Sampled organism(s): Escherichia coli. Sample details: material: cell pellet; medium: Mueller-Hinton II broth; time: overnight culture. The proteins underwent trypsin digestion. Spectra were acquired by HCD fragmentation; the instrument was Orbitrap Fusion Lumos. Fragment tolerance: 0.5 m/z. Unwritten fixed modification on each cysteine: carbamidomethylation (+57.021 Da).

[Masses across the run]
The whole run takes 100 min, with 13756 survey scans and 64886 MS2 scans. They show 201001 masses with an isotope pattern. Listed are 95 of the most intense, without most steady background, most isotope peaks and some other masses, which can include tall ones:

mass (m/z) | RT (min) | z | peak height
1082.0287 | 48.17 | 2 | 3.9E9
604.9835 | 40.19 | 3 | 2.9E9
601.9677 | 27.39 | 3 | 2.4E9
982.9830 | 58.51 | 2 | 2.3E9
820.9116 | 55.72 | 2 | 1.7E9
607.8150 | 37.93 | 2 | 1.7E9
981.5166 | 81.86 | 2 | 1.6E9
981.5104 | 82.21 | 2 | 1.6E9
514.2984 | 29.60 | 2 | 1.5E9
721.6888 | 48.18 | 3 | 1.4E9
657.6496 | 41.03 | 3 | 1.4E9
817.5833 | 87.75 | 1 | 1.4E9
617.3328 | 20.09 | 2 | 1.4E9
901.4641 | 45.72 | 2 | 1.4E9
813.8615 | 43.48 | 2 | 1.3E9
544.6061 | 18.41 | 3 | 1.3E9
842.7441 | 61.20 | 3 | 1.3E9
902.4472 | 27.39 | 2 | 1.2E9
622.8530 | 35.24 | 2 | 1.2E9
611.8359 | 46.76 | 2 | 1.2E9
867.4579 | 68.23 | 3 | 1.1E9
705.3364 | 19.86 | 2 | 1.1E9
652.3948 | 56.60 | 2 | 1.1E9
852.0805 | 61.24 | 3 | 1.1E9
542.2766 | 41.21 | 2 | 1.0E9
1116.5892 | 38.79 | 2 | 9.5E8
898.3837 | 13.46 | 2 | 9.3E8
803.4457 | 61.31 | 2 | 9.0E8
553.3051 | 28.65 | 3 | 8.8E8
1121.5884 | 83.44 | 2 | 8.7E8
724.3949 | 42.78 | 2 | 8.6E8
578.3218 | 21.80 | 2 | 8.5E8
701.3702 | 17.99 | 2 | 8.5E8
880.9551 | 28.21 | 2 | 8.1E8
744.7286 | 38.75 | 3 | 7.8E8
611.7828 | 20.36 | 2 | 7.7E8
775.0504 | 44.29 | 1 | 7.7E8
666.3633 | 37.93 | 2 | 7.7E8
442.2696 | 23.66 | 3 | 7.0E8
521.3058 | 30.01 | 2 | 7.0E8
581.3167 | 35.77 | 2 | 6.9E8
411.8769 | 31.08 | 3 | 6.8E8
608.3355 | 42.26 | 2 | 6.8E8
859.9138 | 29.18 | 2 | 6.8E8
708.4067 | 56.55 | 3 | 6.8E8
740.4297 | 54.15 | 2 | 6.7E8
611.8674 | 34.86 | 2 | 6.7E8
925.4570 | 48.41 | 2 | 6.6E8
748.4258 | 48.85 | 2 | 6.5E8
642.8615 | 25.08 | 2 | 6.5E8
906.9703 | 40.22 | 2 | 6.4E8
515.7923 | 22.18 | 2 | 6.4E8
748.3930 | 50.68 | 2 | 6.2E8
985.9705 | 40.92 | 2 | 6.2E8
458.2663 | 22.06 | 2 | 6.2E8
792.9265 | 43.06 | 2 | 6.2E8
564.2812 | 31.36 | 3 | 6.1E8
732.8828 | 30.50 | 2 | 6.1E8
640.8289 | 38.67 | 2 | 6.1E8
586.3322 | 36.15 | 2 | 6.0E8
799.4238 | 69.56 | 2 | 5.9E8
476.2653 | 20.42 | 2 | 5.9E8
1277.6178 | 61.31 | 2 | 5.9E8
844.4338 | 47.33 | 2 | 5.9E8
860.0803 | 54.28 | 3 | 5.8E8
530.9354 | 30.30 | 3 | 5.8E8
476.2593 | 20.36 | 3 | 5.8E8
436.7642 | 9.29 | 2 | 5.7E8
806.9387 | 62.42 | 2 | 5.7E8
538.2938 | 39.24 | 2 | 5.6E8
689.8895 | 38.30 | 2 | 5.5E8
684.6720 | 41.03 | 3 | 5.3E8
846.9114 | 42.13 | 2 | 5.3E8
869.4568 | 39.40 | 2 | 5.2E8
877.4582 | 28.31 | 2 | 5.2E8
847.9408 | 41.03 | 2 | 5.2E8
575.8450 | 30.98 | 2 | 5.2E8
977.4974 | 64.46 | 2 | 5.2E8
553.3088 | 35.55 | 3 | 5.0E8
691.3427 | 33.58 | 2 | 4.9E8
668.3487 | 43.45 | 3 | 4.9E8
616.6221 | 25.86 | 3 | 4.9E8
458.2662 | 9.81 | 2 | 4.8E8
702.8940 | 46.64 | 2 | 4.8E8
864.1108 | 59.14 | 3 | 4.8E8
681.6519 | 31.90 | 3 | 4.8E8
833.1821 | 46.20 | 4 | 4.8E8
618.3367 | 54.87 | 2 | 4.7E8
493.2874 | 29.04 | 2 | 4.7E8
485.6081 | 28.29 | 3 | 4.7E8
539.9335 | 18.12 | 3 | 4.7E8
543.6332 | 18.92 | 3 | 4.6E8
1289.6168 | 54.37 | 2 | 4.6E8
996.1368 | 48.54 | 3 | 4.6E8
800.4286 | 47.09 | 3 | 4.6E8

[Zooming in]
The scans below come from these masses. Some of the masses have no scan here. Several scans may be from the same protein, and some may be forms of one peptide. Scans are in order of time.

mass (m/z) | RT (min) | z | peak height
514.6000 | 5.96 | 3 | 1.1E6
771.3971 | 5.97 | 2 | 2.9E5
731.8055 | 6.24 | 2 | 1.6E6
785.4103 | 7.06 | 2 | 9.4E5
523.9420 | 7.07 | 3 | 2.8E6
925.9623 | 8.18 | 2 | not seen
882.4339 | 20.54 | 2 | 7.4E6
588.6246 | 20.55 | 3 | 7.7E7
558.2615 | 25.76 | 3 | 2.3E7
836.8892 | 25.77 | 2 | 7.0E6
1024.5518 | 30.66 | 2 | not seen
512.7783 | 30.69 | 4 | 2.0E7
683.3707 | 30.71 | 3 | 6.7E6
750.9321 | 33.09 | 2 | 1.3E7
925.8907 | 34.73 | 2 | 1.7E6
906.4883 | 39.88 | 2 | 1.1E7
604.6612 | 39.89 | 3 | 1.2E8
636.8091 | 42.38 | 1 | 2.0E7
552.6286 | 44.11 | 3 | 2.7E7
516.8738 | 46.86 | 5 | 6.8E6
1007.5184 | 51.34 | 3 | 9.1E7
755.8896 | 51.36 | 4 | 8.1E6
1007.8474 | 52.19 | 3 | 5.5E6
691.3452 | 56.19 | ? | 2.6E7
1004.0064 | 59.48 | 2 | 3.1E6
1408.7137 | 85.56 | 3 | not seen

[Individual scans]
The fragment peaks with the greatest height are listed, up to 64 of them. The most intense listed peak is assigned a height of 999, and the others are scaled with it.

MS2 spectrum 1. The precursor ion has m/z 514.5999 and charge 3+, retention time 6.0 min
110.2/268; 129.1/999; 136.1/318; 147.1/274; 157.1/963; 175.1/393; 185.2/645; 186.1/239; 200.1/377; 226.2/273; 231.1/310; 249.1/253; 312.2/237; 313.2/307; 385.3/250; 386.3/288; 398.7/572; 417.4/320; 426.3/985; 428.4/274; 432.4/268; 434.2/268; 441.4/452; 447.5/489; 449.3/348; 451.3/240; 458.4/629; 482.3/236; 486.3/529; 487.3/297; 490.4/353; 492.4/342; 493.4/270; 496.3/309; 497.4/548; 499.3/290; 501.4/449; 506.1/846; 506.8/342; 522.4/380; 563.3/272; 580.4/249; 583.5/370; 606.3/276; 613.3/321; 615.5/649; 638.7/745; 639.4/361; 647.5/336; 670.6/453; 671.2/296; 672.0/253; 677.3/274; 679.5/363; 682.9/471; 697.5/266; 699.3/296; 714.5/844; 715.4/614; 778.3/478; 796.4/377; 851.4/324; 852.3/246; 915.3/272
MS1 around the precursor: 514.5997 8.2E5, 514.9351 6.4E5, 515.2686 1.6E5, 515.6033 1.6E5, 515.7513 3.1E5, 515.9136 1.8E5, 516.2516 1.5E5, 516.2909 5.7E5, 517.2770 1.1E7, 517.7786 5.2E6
Potential peptides:
  LAQADKHTNAGM(ox)LR (confidence 99%)
Matched peaks: 175.1 (y1+), 492.4 (y4+), 563.3 (y5+), 677.3 (y6+), 778.3 (y7+), 915.3 (y8+), 458.4 (y8++), 522.4 (y9++), 615.5 (y11++), 679.5 (y12++), 185.2 (b2+), 313.2 (b3+), 499.3 (b5+), 490.4 (b9++), 606.3 (y11-H2O++), 157.1 (a2+ or y1-H2O+), 110.2 (imm H)

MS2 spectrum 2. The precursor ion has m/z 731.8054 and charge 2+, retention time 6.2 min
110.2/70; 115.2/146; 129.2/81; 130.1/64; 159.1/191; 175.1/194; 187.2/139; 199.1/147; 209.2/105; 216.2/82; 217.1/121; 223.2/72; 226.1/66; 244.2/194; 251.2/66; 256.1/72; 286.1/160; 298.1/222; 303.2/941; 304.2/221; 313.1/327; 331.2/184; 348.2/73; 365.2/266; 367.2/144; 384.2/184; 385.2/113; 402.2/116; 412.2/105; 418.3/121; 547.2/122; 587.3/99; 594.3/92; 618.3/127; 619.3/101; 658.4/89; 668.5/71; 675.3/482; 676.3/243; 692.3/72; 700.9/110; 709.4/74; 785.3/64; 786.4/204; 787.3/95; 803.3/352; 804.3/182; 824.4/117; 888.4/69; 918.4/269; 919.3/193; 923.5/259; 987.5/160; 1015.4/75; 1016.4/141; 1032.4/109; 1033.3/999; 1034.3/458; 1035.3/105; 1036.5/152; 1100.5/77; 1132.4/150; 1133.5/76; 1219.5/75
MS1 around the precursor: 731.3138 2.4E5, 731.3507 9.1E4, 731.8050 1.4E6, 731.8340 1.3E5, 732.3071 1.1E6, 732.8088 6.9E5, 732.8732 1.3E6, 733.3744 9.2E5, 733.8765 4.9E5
Potential peptides:
  GGESVN(deam)DQGAEDQR (confidence 90%)
  GGESVNDQ(deam)GAEDQR (confidence 5%)
Matched peaks (first sequence): 175.1 (y1+), 303.2 (y2+), 418.3 (y3+), 547.2 (y4+), 618.3 (y5+), 675.3 (y6+), 803.3 (y7+), 918.4 (y8+), 1033.3 (y9+), 1132.4 (y10+), 1219.5 (y11+), 244.2 (b3+), 331.2 (b4+), 286.1 (y2-NH3+), 785.3 (y7-H2O+), 1015.4 (y9-H2O+), 1016.4 (y9-NH3+), 226.1 (b3-H2O+), 313.1 (b4-H2O+), 412.2 (b5-H2O+), 216.2 (a3+), 888.4 (a10+), 402.2 (y7++ or a5+), 676.3 (y6+ iso1), 804.3 (y7+ iso1), 919.3 (y8+ iso1), 1034.3 (y9+ iso1), 1133.5 (y10+ iso1)

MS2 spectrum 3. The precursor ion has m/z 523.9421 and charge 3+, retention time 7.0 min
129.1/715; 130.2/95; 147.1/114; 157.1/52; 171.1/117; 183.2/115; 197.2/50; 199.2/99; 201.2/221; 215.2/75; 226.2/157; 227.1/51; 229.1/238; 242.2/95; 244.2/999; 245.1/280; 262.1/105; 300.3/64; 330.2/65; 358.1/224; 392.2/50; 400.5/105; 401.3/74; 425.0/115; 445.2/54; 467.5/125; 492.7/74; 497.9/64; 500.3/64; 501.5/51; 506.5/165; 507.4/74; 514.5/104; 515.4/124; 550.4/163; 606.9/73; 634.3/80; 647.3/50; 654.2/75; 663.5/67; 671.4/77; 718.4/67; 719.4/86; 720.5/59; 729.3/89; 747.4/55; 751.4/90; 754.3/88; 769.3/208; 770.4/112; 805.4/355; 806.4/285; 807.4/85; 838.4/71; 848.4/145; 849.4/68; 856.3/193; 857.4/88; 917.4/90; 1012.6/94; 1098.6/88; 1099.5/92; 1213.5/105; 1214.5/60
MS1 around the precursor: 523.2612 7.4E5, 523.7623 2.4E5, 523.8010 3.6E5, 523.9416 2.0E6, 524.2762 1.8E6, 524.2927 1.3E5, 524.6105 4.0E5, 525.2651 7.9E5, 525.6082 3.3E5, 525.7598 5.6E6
Potential peptides:
  LDEISPGDKQKDPK (confidence 99%)
Matched peaks: 147.1 (y1+), 244.2 (y2+), 1012.6 (y9+), 1099.5 (y10+), 550.4 (y10++), 671.4 (y12++), 729.3 (y13++), 229.1 (b2+), 358.1 (b3+), 129.1 (y1-H2O+), 226.2 (y2-H2O+), 497.9 (y9-H2O++), 201.2 (a2+), 330.2 (a3+)

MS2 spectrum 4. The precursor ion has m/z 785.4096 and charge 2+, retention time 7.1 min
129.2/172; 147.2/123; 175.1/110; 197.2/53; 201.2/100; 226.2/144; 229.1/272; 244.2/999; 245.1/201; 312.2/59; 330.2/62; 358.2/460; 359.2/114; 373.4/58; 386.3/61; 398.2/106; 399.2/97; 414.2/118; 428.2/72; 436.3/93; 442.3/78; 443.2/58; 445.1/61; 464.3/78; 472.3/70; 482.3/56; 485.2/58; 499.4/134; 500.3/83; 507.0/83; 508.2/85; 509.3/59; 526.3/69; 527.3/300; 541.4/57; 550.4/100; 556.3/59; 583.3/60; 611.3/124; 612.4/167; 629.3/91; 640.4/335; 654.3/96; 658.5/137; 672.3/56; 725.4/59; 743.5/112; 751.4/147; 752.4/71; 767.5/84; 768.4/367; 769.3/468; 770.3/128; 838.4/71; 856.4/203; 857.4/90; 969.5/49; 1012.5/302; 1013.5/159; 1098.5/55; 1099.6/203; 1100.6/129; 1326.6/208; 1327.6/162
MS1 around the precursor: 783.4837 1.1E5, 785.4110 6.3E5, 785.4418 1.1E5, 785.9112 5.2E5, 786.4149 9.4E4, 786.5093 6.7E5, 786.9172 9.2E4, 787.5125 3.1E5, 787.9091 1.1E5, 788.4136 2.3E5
Same neutral mass as scan 3, in a different charge state and at about the same time. Shared peaks include scan 3's b2+, b3+, y1+, y2+, y9+, y10+ and y10++.
Potential peptides:
  LDEISPGDKQKDPK (confidence 99%)
Matched peaks: 147.2 (y1+), 244.2 (y2+), 359.2 (y3+), 743.5 (y6+), 1012.5 (y9+), 507.0 (y9++), 1099.6 (y10+), 550.4 (y10++), 229.1 (b2+), 358.2 (b3+), 1326.6 (b12+), 226.2 (y2-H2O+), 725.4 (y6-H2O+), 201.2 (a2+), 330.2 (a3+), 1013.5 (y9+ iso1), 1100.6 (y10+ iso1), 1327.6 (b12+ iso1)

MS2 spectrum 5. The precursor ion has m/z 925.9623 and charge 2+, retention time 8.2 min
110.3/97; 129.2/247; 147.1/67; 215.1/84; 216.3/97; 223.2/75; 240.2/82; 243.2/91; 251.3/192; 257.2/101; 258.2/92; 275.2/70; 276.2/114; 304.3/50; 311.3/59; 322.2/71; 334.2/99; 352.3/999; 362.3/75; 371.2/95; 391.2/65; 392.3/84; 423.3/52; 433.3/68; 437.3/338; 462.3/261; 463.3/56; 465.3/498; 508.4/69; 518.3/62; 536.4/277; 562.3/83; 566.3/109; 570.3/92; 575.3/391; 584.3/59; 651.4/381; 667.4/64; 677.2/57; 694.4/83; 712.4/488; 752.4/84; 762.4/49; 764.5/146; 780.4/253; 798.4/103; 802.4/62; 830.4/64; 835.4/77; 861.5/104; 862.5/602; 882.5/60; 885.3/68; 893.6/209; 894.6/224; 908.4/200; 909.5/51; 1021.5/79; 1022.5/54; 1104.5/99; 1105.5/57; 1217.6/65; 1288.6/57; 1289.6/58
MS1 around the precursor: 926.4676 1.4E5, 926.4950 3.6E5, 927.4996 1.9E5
Potential peptides:
  LEQQALM(ox)KESDEASKK (confidence 99%)
Matched peaks: 147.1 (y1+), 275.2 (y2+), 362.3 (y3+), 433.3 (y4+), 562.3 (y5+), 764.5 (y7+), 893.6 (y8+), 1021.5 (y9+), 243.2 (b2+), 371.2 (b3+), 570.3 (b5+), 830.4 (b7+), 1289.6 (b11+), 129.2 (y1-H2O+), 257.2 (y2-H2O+), 215.1 (a2+), 802.4 (a7+), 1022.5 (y9+ iso1)

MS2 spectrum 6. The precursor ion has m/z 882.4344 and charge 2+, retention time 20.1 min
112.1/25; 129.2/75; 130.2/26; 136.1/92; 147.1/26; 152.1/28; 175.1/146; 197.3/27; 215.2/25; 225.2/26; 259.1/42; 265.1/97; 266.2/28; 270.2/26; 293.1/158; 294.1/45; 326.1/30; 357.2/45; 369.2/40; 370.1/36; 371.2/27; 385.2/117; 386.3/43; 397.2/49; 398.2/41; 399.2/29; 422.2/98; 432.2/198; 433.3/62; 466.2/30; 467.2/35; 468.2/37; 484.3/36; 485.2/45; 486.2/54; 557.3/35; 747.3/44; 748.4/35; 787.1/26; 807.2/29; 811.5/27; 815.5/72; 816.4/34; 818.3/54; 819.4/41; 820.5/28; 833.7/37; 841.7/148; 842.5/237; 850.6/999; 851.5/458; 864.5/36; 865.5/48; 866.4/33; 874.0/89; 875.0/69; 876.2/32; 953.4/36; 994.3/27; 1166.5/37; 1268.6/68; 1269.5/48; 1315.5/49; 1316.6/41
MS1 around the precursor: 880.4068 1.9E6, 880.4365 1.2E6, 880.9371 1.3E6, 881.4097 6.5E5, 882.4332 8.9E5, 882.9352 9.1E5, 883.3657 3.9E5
Potential peptides:
  RLDM(ox)LNEELSDKER (confidence 90%)
Matched peaks: 175.1 (y1+), 432.2 (y3+), 747.3 (y6+), 270.2 (b2+), 385.2 (b3+), 1315.5 (b11-NH3+), 129.2 (a1+), 357.2 (a3+), 386.3 (b3+ iso1), 433.3 (y3+ iso1), 1316.6 (b11-NH3+ iso1)

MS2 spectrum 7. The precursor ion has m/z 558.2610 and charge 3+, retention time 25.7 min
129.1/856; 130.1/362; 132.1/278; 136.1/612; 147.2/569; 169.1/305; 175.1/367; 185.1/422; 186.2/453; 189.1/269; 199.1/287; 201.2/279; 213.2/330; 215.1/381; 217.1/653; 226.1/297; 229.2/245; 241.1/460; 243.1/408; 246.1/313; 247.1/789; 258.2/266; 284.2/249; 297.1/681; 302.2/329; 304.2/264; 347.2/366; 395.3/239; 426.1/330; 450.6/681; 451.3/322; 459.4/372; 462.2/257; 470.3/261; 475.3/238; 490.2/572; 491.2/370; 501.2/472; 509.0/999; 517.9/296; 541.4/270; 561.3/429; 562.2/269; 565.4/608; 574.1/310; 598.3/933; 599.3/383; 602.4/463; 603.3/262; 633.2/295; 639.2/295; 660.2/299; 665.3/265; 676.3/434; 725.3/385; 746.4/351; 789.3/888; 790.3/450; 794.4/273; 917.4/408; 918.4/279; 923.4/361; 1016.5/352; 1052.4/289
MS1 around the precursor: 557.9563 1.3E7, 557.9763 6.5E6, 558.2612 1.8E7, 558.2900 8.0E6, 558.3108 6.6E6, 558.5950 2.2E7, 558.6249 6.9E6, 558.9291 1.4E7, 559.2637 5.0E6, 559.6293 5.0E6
Potential peptides:
  QYSELEEEW(kyn)KAEK (confidence 90%)
Matched peaks: 147.2 (y1+), 347.2 (y3+), 475.3 (y4+), 665.3 (y5+), 794.4 (y6+), 923.4 (y7+), 462.2 (y7++), 1052.4 (y8+), 129.1 (y1-H2O+), 258.2 (y2-H2O+), 517.9 (y8-H2O++), 136.1 (imm Y)

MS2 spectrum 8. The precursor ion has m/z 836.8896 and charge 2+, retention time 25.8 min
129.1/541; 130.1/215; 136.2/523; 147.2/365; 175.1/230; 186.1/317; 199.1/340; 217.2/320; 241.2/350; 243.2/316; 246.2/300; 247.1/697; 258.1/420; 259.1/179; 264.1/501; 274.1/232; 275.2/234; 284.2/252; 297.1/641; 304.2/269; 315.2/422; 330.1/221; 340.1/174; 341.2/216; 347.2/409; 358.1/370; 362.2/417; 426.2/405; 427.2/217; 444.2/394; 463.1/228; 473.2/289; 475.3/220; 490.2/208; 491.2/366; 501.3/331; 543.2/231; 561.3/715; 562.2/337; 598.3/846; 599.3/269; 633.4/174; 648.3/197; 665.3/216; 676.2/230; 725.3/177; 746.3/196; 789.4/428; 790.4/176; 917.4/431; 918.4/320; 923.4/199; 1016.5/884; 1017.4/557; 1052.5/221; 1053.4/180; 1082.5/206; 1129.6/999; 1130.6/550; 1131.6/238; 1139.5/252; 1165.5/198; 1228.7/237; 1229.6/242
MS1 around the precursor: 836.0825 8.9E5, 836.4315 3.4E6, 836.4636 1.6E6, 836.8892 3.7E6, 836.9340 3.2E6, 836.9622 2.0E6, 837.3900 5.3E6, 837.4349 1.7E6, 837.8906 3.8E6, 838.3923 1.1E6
Same neutral mass as scan 7, at another charge and at about the same time. The peaks in common include scan 7's y1+, y3+, y4+, y5+, y7+ and y8+.
Potential peptides:
  QYSELEEEW(kyn)KAEK (confidence 90%)
Matched peaks: 147.2 (y1+), 347.2 (y3+), 475.3 (y4+), 665.3 (y5+), 923.4 (y7+), 1052.5 (y8+), 1165.5 (y9+), 129.1 (y1-H2O+), 330.1 (y3-NH3+), 274.1 (b2-H2O+), 275.2 (b2-NH3+), 362.2 (b3-NH3+), 490.2 (b4-H2O+), 491.2 (b4-NH3+), 264.1 (a2+), 136.2 (imm Y), 1053.4 (y8+ iso1)

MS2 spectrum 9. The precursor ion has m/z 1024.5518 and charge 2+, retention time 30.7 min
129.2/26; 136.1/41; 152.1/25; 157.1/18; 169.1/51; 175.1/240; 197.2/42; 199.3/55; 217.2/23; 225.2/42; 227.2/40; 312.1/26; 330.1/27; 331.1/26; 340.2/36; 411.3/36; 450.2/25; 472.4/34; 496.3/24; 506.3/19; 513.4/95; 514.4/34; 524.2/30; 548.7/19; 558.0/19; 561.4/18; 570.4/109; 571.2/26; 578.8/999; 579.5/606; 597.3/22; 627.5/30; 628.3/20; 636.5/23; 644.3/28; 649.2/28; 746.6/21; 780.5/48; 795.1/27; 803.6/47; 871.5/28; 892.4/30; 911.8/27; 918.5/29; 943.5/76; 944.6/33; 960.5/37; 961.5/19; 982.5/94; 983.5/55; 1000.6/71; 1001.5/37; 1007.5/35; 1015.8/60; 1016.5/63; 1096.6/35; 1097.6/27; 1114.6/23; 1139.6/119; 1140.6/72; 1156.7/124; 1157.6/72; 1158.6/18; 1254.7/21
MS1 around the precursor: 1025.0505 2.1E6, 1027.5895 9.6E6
Potential peptides:
  LLSENGYDPVYGARPLKR (confidence 90%)
Matched peaks: 175.1 (y1+), 513.4 (y4+), 960.5 (y8+), 1156.7 (y10+), 578.8 (y10++), 636.5 (y11++), 746.6 (y13++), 803.6 (y14++), 227.2 (b2+), 892.4 (b8+), 157.1 (y1-H2O+), 496.3 (y4-NH3+), 780.5 (y7-NH3+), 943.5 (y8-NH3+), 1139.6 (y10-NH3+), 1254.7 (y11-NH3+), 597.3 (b6-NH3+), 199.3 (a2+), 136.1 (imm Y), 514.4 (y4+ iso1), 944.6 (y8-NH3+ iso1), 1140.6 (y10-NH3+ iso1), 1157.6 (y10+ iso1)

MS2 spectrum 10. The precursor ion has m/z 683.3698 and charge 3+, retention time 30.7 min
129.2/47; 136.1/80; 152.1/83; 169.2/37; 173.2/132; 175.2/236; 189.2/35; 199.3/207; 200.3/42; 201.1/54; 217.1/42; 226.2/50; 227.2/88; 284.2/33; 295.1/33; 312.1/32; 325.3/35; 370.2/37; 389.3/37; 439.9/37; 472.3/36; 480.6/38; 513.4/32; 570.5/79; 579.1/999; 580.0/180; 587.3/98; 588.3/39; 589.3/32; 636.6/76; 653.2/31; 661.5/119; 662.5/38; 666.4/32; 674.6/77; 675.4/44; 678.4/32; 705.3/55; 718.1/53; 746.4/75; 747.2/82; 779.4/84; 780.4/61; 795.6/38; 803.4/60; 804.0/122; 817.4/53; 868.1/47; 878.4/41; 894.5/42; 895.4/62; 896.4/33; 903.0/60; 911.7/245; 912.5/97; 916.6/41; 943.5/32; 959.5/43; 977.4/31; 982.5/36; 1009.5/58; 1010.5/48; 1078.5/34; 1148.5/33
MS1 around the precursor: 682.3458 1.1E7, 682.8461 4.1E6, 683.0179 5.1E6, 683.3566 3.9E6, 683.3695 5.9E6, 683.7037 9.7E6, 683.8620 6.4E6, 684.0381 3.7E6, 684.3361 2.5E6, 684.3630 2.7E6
The same neutral mass as scan 9, at another charge and at about the same time. Recurring here: that scan's b2+, y1+, y4+, y10++, y11++, y13++ and y14++.
Potential peptides:
  LLSENGYDPVYGARPLKR (confidence 99%)
Matched peaks: 175.2 (y1+), 152.1 (y2++), 513.4 (y4+), 579.1 (y10++), 636.6 (y11++), 718.1 (y12++), 746.4 (y13++), 803.4 (y14++), 868.1 (y15++), 911.7 (y16++), 227.2 (b2+), 779.4 (y7-H2O+), 943.5 (y8-NH3+), 199.3 (a2+), 136.1 (imm Y)

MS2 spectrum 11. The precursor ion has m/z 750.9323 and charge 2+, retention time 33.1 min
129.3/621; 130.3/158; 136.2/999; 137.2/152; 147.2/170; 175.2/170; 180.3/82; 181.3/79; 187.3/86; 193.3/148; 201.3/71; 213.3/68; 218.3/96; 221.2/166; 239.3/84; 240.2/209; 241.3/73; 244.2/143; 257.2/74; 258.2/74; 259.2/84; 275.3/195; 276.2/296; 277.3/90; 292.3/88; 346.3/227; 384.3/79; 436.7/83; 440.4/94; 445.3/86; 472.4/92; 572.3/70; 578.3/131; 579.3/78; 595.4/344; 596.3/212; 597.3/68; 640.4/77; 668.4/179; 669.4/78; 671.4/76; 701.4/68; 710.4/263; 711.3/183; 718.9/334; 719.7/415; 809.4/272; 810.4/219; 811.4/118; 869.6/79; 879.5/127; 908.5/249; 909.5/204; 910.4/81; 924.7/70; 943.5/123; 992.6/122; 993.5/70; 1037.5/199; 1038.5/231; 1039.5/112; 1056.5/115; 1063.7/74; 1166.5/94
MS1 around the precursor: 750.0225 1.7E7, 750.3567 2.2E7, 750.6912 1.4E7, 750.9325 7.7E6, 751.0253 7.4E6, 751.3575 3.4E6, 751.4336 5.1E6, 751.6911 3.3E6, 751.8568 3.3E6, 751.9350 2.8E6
Potential peptides:
  RVLALDM(ox)GALVAGAK (confidence 99%)
Matched peaks: 147.2 (y1+), 218.3 (y2+), 275.3 (y3+), 346.3 (y4+), 445.3 (y5+), 440.4 (b4+), 668.4 (b6+), 943.5 (b9+), 1056.5 (b10+), 201.3 (y2-NH3+), 257.2 (y3-H2O+), 258.2 (y3-NH3+), 239.3 (b2-NH3+), 129.3 (a1+), 640.4 (a6+)

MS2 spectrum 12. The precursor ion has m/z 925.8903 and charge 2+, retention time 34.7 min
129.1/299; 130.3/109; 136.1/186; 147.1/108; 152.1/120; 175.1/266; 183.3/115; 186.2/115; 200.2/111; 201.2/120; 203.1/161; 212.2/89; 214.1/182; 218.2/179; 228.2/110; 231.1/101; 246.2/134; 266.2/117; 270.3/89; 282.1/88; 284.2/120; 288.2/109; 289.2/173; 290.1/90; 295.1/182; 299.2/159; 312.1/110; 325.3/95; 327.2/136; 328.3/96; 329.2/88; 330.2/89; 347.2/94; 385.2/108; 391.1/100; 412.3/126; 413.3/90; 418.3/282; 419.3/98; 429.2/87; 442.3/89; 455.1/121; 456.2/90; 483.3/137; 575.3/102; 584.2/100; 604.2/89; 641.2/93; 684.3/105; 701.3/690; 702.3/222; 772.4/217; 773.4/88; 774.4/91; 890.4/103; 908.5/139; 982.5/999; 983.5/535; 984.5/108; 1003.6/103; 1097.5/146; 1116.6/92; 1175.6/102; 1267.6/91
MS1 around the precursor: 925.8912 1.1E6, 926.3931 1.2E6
Potential peptides:
  M(ox)M(ox)CEGLDPLAPADENR (confidence 99%)
Matched peaks: 175.1 (y1+), 289.2 (y2+), 418.3 (y3+), 604.2 (y5+), 701.3 (y6+), 772.4 (y7+), 982.5 (y9+), 1097.5 (y10+), 1267.6 (y12+), 295.1 (b2+), 455.1 (b3+), 584.2 (b4+), 641.2 (b5+), 684.3 (y6-NH3+), 419.3 (y3+ iso1), 702.3 (y6+ iso1), 773.4 (y7+ iso1), 983.5 (y9+ iso1)

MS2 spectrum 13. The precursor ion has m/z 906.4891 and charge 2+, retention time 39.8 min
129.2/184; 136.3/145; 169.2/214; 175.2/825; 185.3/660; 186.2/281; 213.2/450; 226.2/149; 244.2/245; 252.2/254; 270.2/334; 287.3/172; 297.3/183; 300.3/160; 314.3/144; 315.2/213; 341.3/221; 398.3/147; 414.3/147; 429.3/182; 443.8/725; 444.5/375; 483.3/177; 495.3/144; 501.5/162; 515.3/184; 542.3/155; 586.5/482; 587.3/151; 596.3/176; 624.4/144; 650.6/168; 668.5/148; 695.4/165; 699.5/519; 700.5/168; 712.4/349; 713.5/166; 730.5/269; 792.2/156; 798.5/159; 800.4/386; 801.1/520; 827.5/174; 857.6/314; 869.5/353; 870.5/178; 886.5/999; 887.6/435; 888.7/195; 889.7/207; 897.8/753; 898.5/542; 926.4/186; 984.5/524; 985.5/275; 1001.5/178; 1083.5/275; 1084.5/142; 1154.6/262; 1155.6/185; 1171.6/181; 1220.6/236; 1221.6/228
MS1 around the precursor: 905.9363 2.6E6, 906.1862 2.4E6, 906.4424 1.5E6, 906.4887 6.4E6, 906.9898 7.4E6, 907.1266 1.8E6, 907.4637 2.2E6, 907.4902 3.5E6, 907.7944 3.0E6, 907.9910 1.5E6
Potential peptides:
  VIGQNEAVDAVSNAIRR (confidence 99%)
Matched peaks: 175.2 (y1+), 444.5 (y3+), 515.3 (y4+), 886.5 (y8+), 443.8 (y8++), 1001.5 (y9+), 501.5 (y9++), 1171.6 (y11+), 586.5 (y11++), 800.4 (y15++), 213.2 (b2+), 270.2 (b3+), 398.3 (b4+), 712.4 (b7+), 926.4 (b9+), 314.3 (y2-NH3+), 798.5 (y7-NH3+), 869.5 (y8-NH3+), 252.2 (b3-H2O+), 495.3 (b5-NH3+), 624.4 (b6-NH3+), 695.4 (b7-NH3+), 185.3 (a2+), 897.8 (p-H2O++), 713.5 (b7+ iso1), 870.5 (y8-NH3+ iso1), 887.6 (y8+ iso1)

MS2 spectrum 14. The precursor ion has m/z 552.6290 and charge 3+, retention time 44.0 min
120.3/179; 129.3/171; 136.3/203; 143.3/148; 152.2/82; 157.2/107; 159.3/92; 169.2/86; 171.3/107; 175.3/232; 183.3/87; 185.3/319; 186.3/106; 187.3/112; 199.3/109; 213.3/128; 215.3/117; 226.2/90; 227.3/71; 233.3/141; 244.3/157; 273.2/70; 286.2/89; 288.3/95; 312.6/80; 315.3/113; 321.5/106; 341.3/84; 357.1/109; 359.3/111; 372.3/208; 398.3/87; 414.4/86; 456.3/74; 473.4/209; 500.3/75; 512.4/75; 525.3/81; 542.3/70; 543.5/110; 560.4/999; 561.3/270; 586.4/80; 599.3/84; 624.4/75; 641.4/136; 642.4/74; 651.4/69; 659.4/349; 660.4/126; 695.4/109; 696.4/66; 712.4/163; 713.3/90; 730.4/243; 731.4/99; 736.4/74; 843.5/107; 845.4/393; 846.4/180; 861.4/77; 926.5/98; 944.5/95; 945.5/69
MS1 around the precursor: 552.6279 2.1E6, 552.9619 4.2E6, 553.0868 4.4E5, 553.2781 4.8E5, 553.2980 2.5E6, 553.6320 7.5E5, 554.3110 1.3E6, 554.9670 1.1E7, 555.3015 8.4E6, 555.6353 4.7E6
Compared with scan 13, this peptide measures about 156.10 Da lighter. The peaks in common include scan 13's b2+, b4+, b7+, b9+ and y1+. Shifted by that mass: scan 13's y3+ to 288.3 (y2+ here), y4+ to 359.3 (y3+ here), y8+ to 730.4 (y7+ here), y9+ to 845.4 (y8+ here).
Potential peptides:
  VIGQNEAVDAVSNAIR (confidence 99%)
Matched peaks: 175.3 (y1+), 288.3 (y2+), 359.3 (y3+), 473.4 (y4+), 560.4 (y5+), 659.4 (y6+), 730.4 (y7+), 845.4 (y8+), 944.5 (y9+), 213.3 (b2+), 398.3 (b4+), 512.4 (b5+), 641.4 (b6+), 712.4 (b7+), 926.5 (b9+), 341.3 (y3-H2O+), 456.3 (y4-NH3+), 542.3 (y5-H2O+), 624.4 (b6-NH3+), 695.4 (b7-NH3+), 185.3 (a2+), 561.3 (y5+ iso1), 660.4 (y6+ iso1), 713.3 (b7+ iso1), 731.4 (y7+ iso1), 846.4 (y8+ iso1), 945.5 (y9+ iso1)

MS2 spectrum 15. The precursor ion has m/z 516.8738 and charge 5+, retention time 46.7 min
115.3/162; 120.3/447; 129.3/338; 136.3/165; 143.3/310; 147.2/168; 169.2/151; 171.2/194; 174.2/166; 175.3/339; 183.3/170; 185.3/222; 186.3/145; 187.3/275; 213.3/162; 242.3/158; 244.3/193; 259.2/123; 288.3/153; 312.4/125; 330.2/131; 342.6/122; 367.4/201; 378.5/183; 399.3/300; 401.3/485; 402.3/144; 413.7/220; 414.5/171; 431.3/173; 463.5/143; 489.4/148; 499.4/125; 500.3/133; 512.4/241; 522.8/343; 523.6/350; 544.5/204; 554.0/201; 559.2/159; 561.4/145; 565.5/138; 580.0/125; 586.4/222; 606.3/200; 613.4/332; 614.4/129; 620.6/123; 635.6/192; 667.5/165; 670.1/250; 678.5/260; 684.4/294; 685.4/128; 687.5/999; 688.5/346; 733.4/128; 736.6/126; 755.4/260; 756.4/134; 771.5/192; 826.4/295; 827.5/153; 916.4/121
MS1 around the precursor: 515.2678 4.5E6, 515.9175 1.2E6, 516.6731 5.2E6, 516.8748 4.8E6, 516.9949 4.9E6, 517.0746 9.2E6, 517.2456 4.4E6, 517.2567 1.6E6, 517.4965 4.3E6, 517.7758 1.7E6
Potential peptides:
  YELHHHVQITDPAIVAAATLSHR at M+1 (confidence 85%)
Matched peaks: 175.3 (y1+), 312.4 (y2+), 399.3 (y3+), 512.4 (y4+), 613.4 (y5+), 684.4 (y6+), 755.4 (y7+), 826.4 (y8+), 463.5 (y9++), 916.4 (b7+), 522.8 (b8++), 687.5 (b11++), 771.5 (b13++), 614.4 (y5+ iso1), 685.4 (y6+ iso1), 756.4 (y7+ iso1), 827.5 (y8+ iso1)

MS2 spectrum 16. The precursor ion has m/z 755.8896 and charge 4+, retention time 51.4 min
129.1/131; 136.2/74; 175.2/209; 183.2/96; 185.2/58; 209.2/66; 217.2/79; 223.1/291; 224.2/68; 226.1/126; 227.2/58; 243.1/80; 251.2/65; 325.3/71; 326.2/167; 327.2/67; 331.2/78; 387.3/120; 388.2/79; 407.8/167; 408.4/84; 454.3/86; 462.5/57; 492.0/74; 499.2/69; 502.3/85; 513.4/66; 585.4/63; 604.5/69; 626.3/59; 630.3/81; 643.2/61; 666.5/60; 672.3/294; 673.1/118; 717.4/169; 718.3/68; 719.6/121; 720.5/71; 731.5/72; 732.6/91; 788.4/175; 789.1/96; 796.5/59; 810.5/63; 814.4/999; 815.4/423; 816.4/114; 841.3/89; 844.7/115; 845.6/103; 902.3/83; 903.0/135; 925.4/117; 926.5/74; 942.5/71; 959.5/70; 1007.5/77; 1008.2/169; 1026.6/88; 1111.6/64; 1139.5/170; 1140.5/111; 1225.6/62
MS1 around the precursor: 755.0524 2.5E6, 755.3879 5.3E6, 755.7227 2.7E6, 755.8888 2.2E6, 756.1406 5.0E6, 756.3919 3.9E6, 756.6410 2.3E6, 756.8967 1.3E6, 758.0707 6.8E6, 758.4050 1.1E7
Potential peptides:
  TDINQALNRLPQVEGTGGDVQPSQDLVR (confidence 99%)
Matched peaks: 175.2 (y1+), 387.3 (y3+), 502.3 (y4+), 630.3 (y5+), 717.4 (y6+), 814.4 (y7+), 407.8 (y7++), 942.5 (y8+), 217.2 (b2+), 643.2 (b6+), 1026.6 (b9+), 732.6 (b13++), 796.5 (y7-H2O+), 925.4 (y8-NH3+), 626.3 (b6-NH3+), 1111.6 (a10+), 788.4 (b14-NH3++ or b14-H2O++), 1139.5 (b10+ or y10-NH3+), 718.3 (y6+ iso1), 815.4 (y7+ iso1), 926.5 (y8-NH3+ iso1)

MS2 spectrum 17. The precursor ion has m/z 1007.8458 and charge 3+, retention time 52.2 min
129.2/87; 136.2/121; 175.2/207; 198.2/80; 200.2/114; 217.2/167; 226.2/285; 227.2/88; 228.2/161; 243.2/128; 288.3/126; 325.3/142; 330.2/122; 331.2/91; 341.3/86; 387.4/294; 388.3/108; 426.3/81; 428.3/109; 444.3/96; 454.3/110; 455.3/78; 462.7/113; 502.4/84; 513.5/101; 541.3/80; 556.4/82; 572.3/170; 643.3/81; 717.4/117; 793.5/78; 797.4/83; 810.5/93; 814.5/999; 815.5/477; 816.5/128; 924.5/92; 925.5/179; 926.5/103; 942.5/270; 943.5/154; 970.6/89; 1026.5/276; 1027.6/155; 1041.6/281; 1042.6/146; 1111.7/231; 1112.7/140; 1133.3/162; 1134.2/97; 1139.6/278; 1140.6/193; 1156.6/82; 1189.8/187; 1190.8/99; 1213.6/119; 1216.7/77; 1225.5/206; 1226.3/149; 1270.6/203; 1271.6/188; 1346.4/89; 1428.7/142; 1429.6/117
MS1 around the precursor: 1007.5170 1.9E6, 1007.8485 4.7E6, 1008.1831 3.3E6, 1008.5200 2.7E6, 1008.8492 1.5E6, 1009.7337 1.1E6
Potential peptides:
  TDINQALN(deam)RLPQVEGTGGDVQPSQDLVR (confidence 35%)
  TDINQALNRLPQ(deam)VEGTGGDVQPSQDLVR (confidence 25%)
  TDINQALNRLPQVEGTGGDVQPSQDLVR at M+1 (confidence 25%)
Matched peaks (first sequence): 175.2 (y1+), 387.4 (y3+), 502.4 (y4+), 717.4 (y6+), 814.5 (y7+), 942.5 (y8+), 1041.6 (y9+), 1156.6 (y10+), 1213.6 (y11+), 1270.6 (y12+), 1428.7 (y14+), 217.2 (b2+), 330.2 (b3+), 444.3 (b4+), 572.3 (b5+), 643.3 (b6+), 925.5 (y8-NH3+), 1139.6 (y10-NH3+), 1216.7 (y23-H2O++), 426.3 (b4-H2O+), 797.4 (b14++ or y7-NH3+), 924.5 (y8-H2O+ or b18-H2O++), 388.3 (y3+ iso1), 815.5 (y7+ iso1), 926.5 (y8-NH3+ iso1), 943.5 (y8+ iso1), 1042.6 (y9+ iso1), 1271.6 (y12+ iso1), 1429.6 (y14+ iso1)

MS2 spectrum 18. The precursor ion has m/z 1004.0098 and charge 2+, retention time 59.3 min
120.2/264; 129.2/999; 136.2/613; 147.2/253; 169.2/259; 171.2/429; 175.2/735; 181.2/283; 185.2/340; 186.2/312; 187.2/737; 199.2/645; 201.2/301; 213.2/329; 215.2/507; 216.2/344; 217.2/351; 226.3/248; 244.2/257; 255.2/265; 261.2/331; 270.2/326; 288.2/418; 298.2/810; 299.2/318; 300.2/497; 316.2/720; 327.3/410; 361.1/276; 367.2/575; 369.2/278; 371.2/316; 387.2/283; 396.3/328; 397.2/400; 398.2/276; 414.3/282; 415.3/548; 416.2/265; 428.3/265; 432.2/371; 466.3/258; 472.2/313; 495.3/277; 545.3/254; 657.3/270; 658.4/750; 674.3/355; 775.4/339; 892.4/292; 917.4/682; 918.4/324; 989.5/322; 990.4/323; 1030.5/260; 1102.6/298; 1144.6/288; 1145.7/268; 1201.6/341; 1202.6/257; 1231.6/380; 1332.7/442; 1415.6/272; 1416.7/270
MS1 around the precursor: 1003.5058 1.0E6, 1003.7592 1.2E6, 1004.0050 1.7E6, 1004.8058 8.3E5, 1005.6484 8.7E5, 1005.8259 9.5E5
Potential peptides:
  N(deam)TVVIM(ox)TSNLGSDLIQER (confidence 90%)
Matched peaks: 175.2 (y1+), 432.2 (y3+), 545.3 (y4+), 658.4 (y5+), 917.4 (y8+), 1030.5 (y9+), 1144.6 (y10+), 1231.6 (y11+), 1332.7 (y12+), 217.2 (b2+), 316.2 (b3+), 415.3 (b4+), 414.3 (y3-H2O+), 199.2 (b2-H2O+), 298.2 (b3-H2O+), 397.2 (b4-H2O+), 657.3 (b6-H2O+), 288.2 (a3+), 387.2 (a4+), 918.4 (y8+ iso1)

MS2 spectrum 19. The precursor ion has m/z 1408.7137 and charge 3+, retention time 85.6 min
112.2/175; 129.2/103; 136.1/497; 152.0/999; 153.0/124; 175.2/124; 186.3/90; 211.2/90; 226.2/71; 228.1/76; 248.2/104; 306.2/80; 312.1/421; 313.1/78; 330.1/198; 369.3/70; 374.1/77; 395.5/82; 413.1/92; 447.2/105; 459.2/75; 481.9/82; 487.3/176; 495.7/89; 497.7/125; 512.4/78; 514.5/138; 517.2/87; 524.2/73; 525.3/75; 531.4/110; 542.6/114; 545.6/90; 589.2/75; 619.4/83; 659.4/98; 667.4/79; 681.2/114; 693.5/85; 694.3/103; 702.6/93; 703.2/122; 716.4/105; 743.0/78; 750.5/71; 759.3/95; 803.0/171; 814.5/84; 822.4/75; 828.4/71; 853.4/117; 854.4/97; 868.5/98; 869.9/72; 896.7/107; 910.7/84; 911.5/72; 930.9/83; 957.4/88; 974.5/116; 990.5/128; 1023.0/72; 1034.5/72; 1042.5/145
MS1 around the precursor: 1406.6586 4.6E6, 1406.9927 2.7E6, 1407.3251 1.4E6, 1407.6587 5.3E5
Potential peptides: unidentified

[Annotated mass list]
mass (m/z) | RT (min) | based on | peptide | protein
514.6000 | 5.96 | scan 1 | LAQADKHTNAGM(ox)LR | ycjX
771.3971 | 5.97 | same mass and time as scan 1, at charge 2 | LAQADKHTNAGM(ox)LR | ycjX
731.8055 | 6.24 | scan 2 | GGESVN(deam)DQGAEDQR (site uncertain) | clpB
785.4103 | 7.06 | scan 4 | LDEISPGDKQKDPK | rnc
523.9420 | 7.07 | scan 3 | LDEISPGDKQKDPK | rnc
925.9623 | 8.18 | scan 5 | LEQQALM(ox)KESDEASKK | clpB
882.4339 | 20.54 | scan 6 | RLDM(ox)LNEELSDKER | clpB
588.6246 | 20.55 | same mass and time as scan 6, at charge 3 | RLDM(ox)LNEELSDKER | clpB
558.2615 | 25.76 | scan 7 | QYSELEEEW(kyn)KAEK | clpB
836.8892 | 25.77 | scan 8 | QYSELEEEW(kyn)KAEK | clpB
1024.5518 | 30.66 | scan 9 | LLSENGYDPVYGARPLKR | clpB
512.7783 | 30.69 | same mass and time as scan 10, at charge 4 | LLSENGYDPVYGARPLKR | clpB
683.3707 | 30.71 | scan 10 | LLSENGYDPVYGARPLKR | clpB
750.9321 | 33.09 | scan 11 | RVLALDM(ox)GALVAGAK | clpB
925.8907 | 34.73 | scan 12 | M(ox)M(ox)CEGLDPLAPADENR | ycjX
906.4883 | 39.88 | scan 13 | VIGQNEAVDAVSNAIRR | clpB
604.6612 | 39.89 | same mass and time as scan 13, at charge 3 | VIGQNEAVDAVSNAIRR | clpB
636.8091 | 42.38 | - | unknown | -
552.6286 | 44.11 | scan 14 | VIGQNEAVDAVSNAIR | clpB
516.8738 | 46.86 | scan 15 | YELHHHVQITDPAIVAAATLSHR at M+1 | clpB
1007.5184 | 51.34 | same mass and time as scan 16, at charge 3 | TDINQALNRLPQVEGTGGDVQPSQDLVR | clpB
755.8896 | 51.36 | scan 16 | TDINQALNRLPQVEGTGGDVQPSQDLVR | clpB
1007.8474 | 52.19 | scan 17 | TDINQALN(deam)RLPQVEGTGGDVQPSQDLVR (modification uncertain) | clpB
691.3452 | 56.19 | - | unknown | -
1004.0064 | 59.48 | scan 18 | N(deam)TVVIM(ox)TSNLGSDLIQER | clpB
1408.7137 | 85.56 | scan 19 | unknown | -

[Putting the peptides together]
- Scans 1 and 12: 2 peptides of YcjX family protein (ycjX, Q8X8K8). These scans cover residues 173-188 and 244-257 of its 465 residues.
- Scans 2, 5, 6, 7, 8, 9, 10, 11, 13, 14, 15, 16, 17 and 18: 11 peptides of Chaperone protein ClpB (clpB, P63285). These scans cover residues 62-89, 145-158, 236-250, 357-379, 424-466, 570-586, 711-728 and 802-819 of its 857 residues.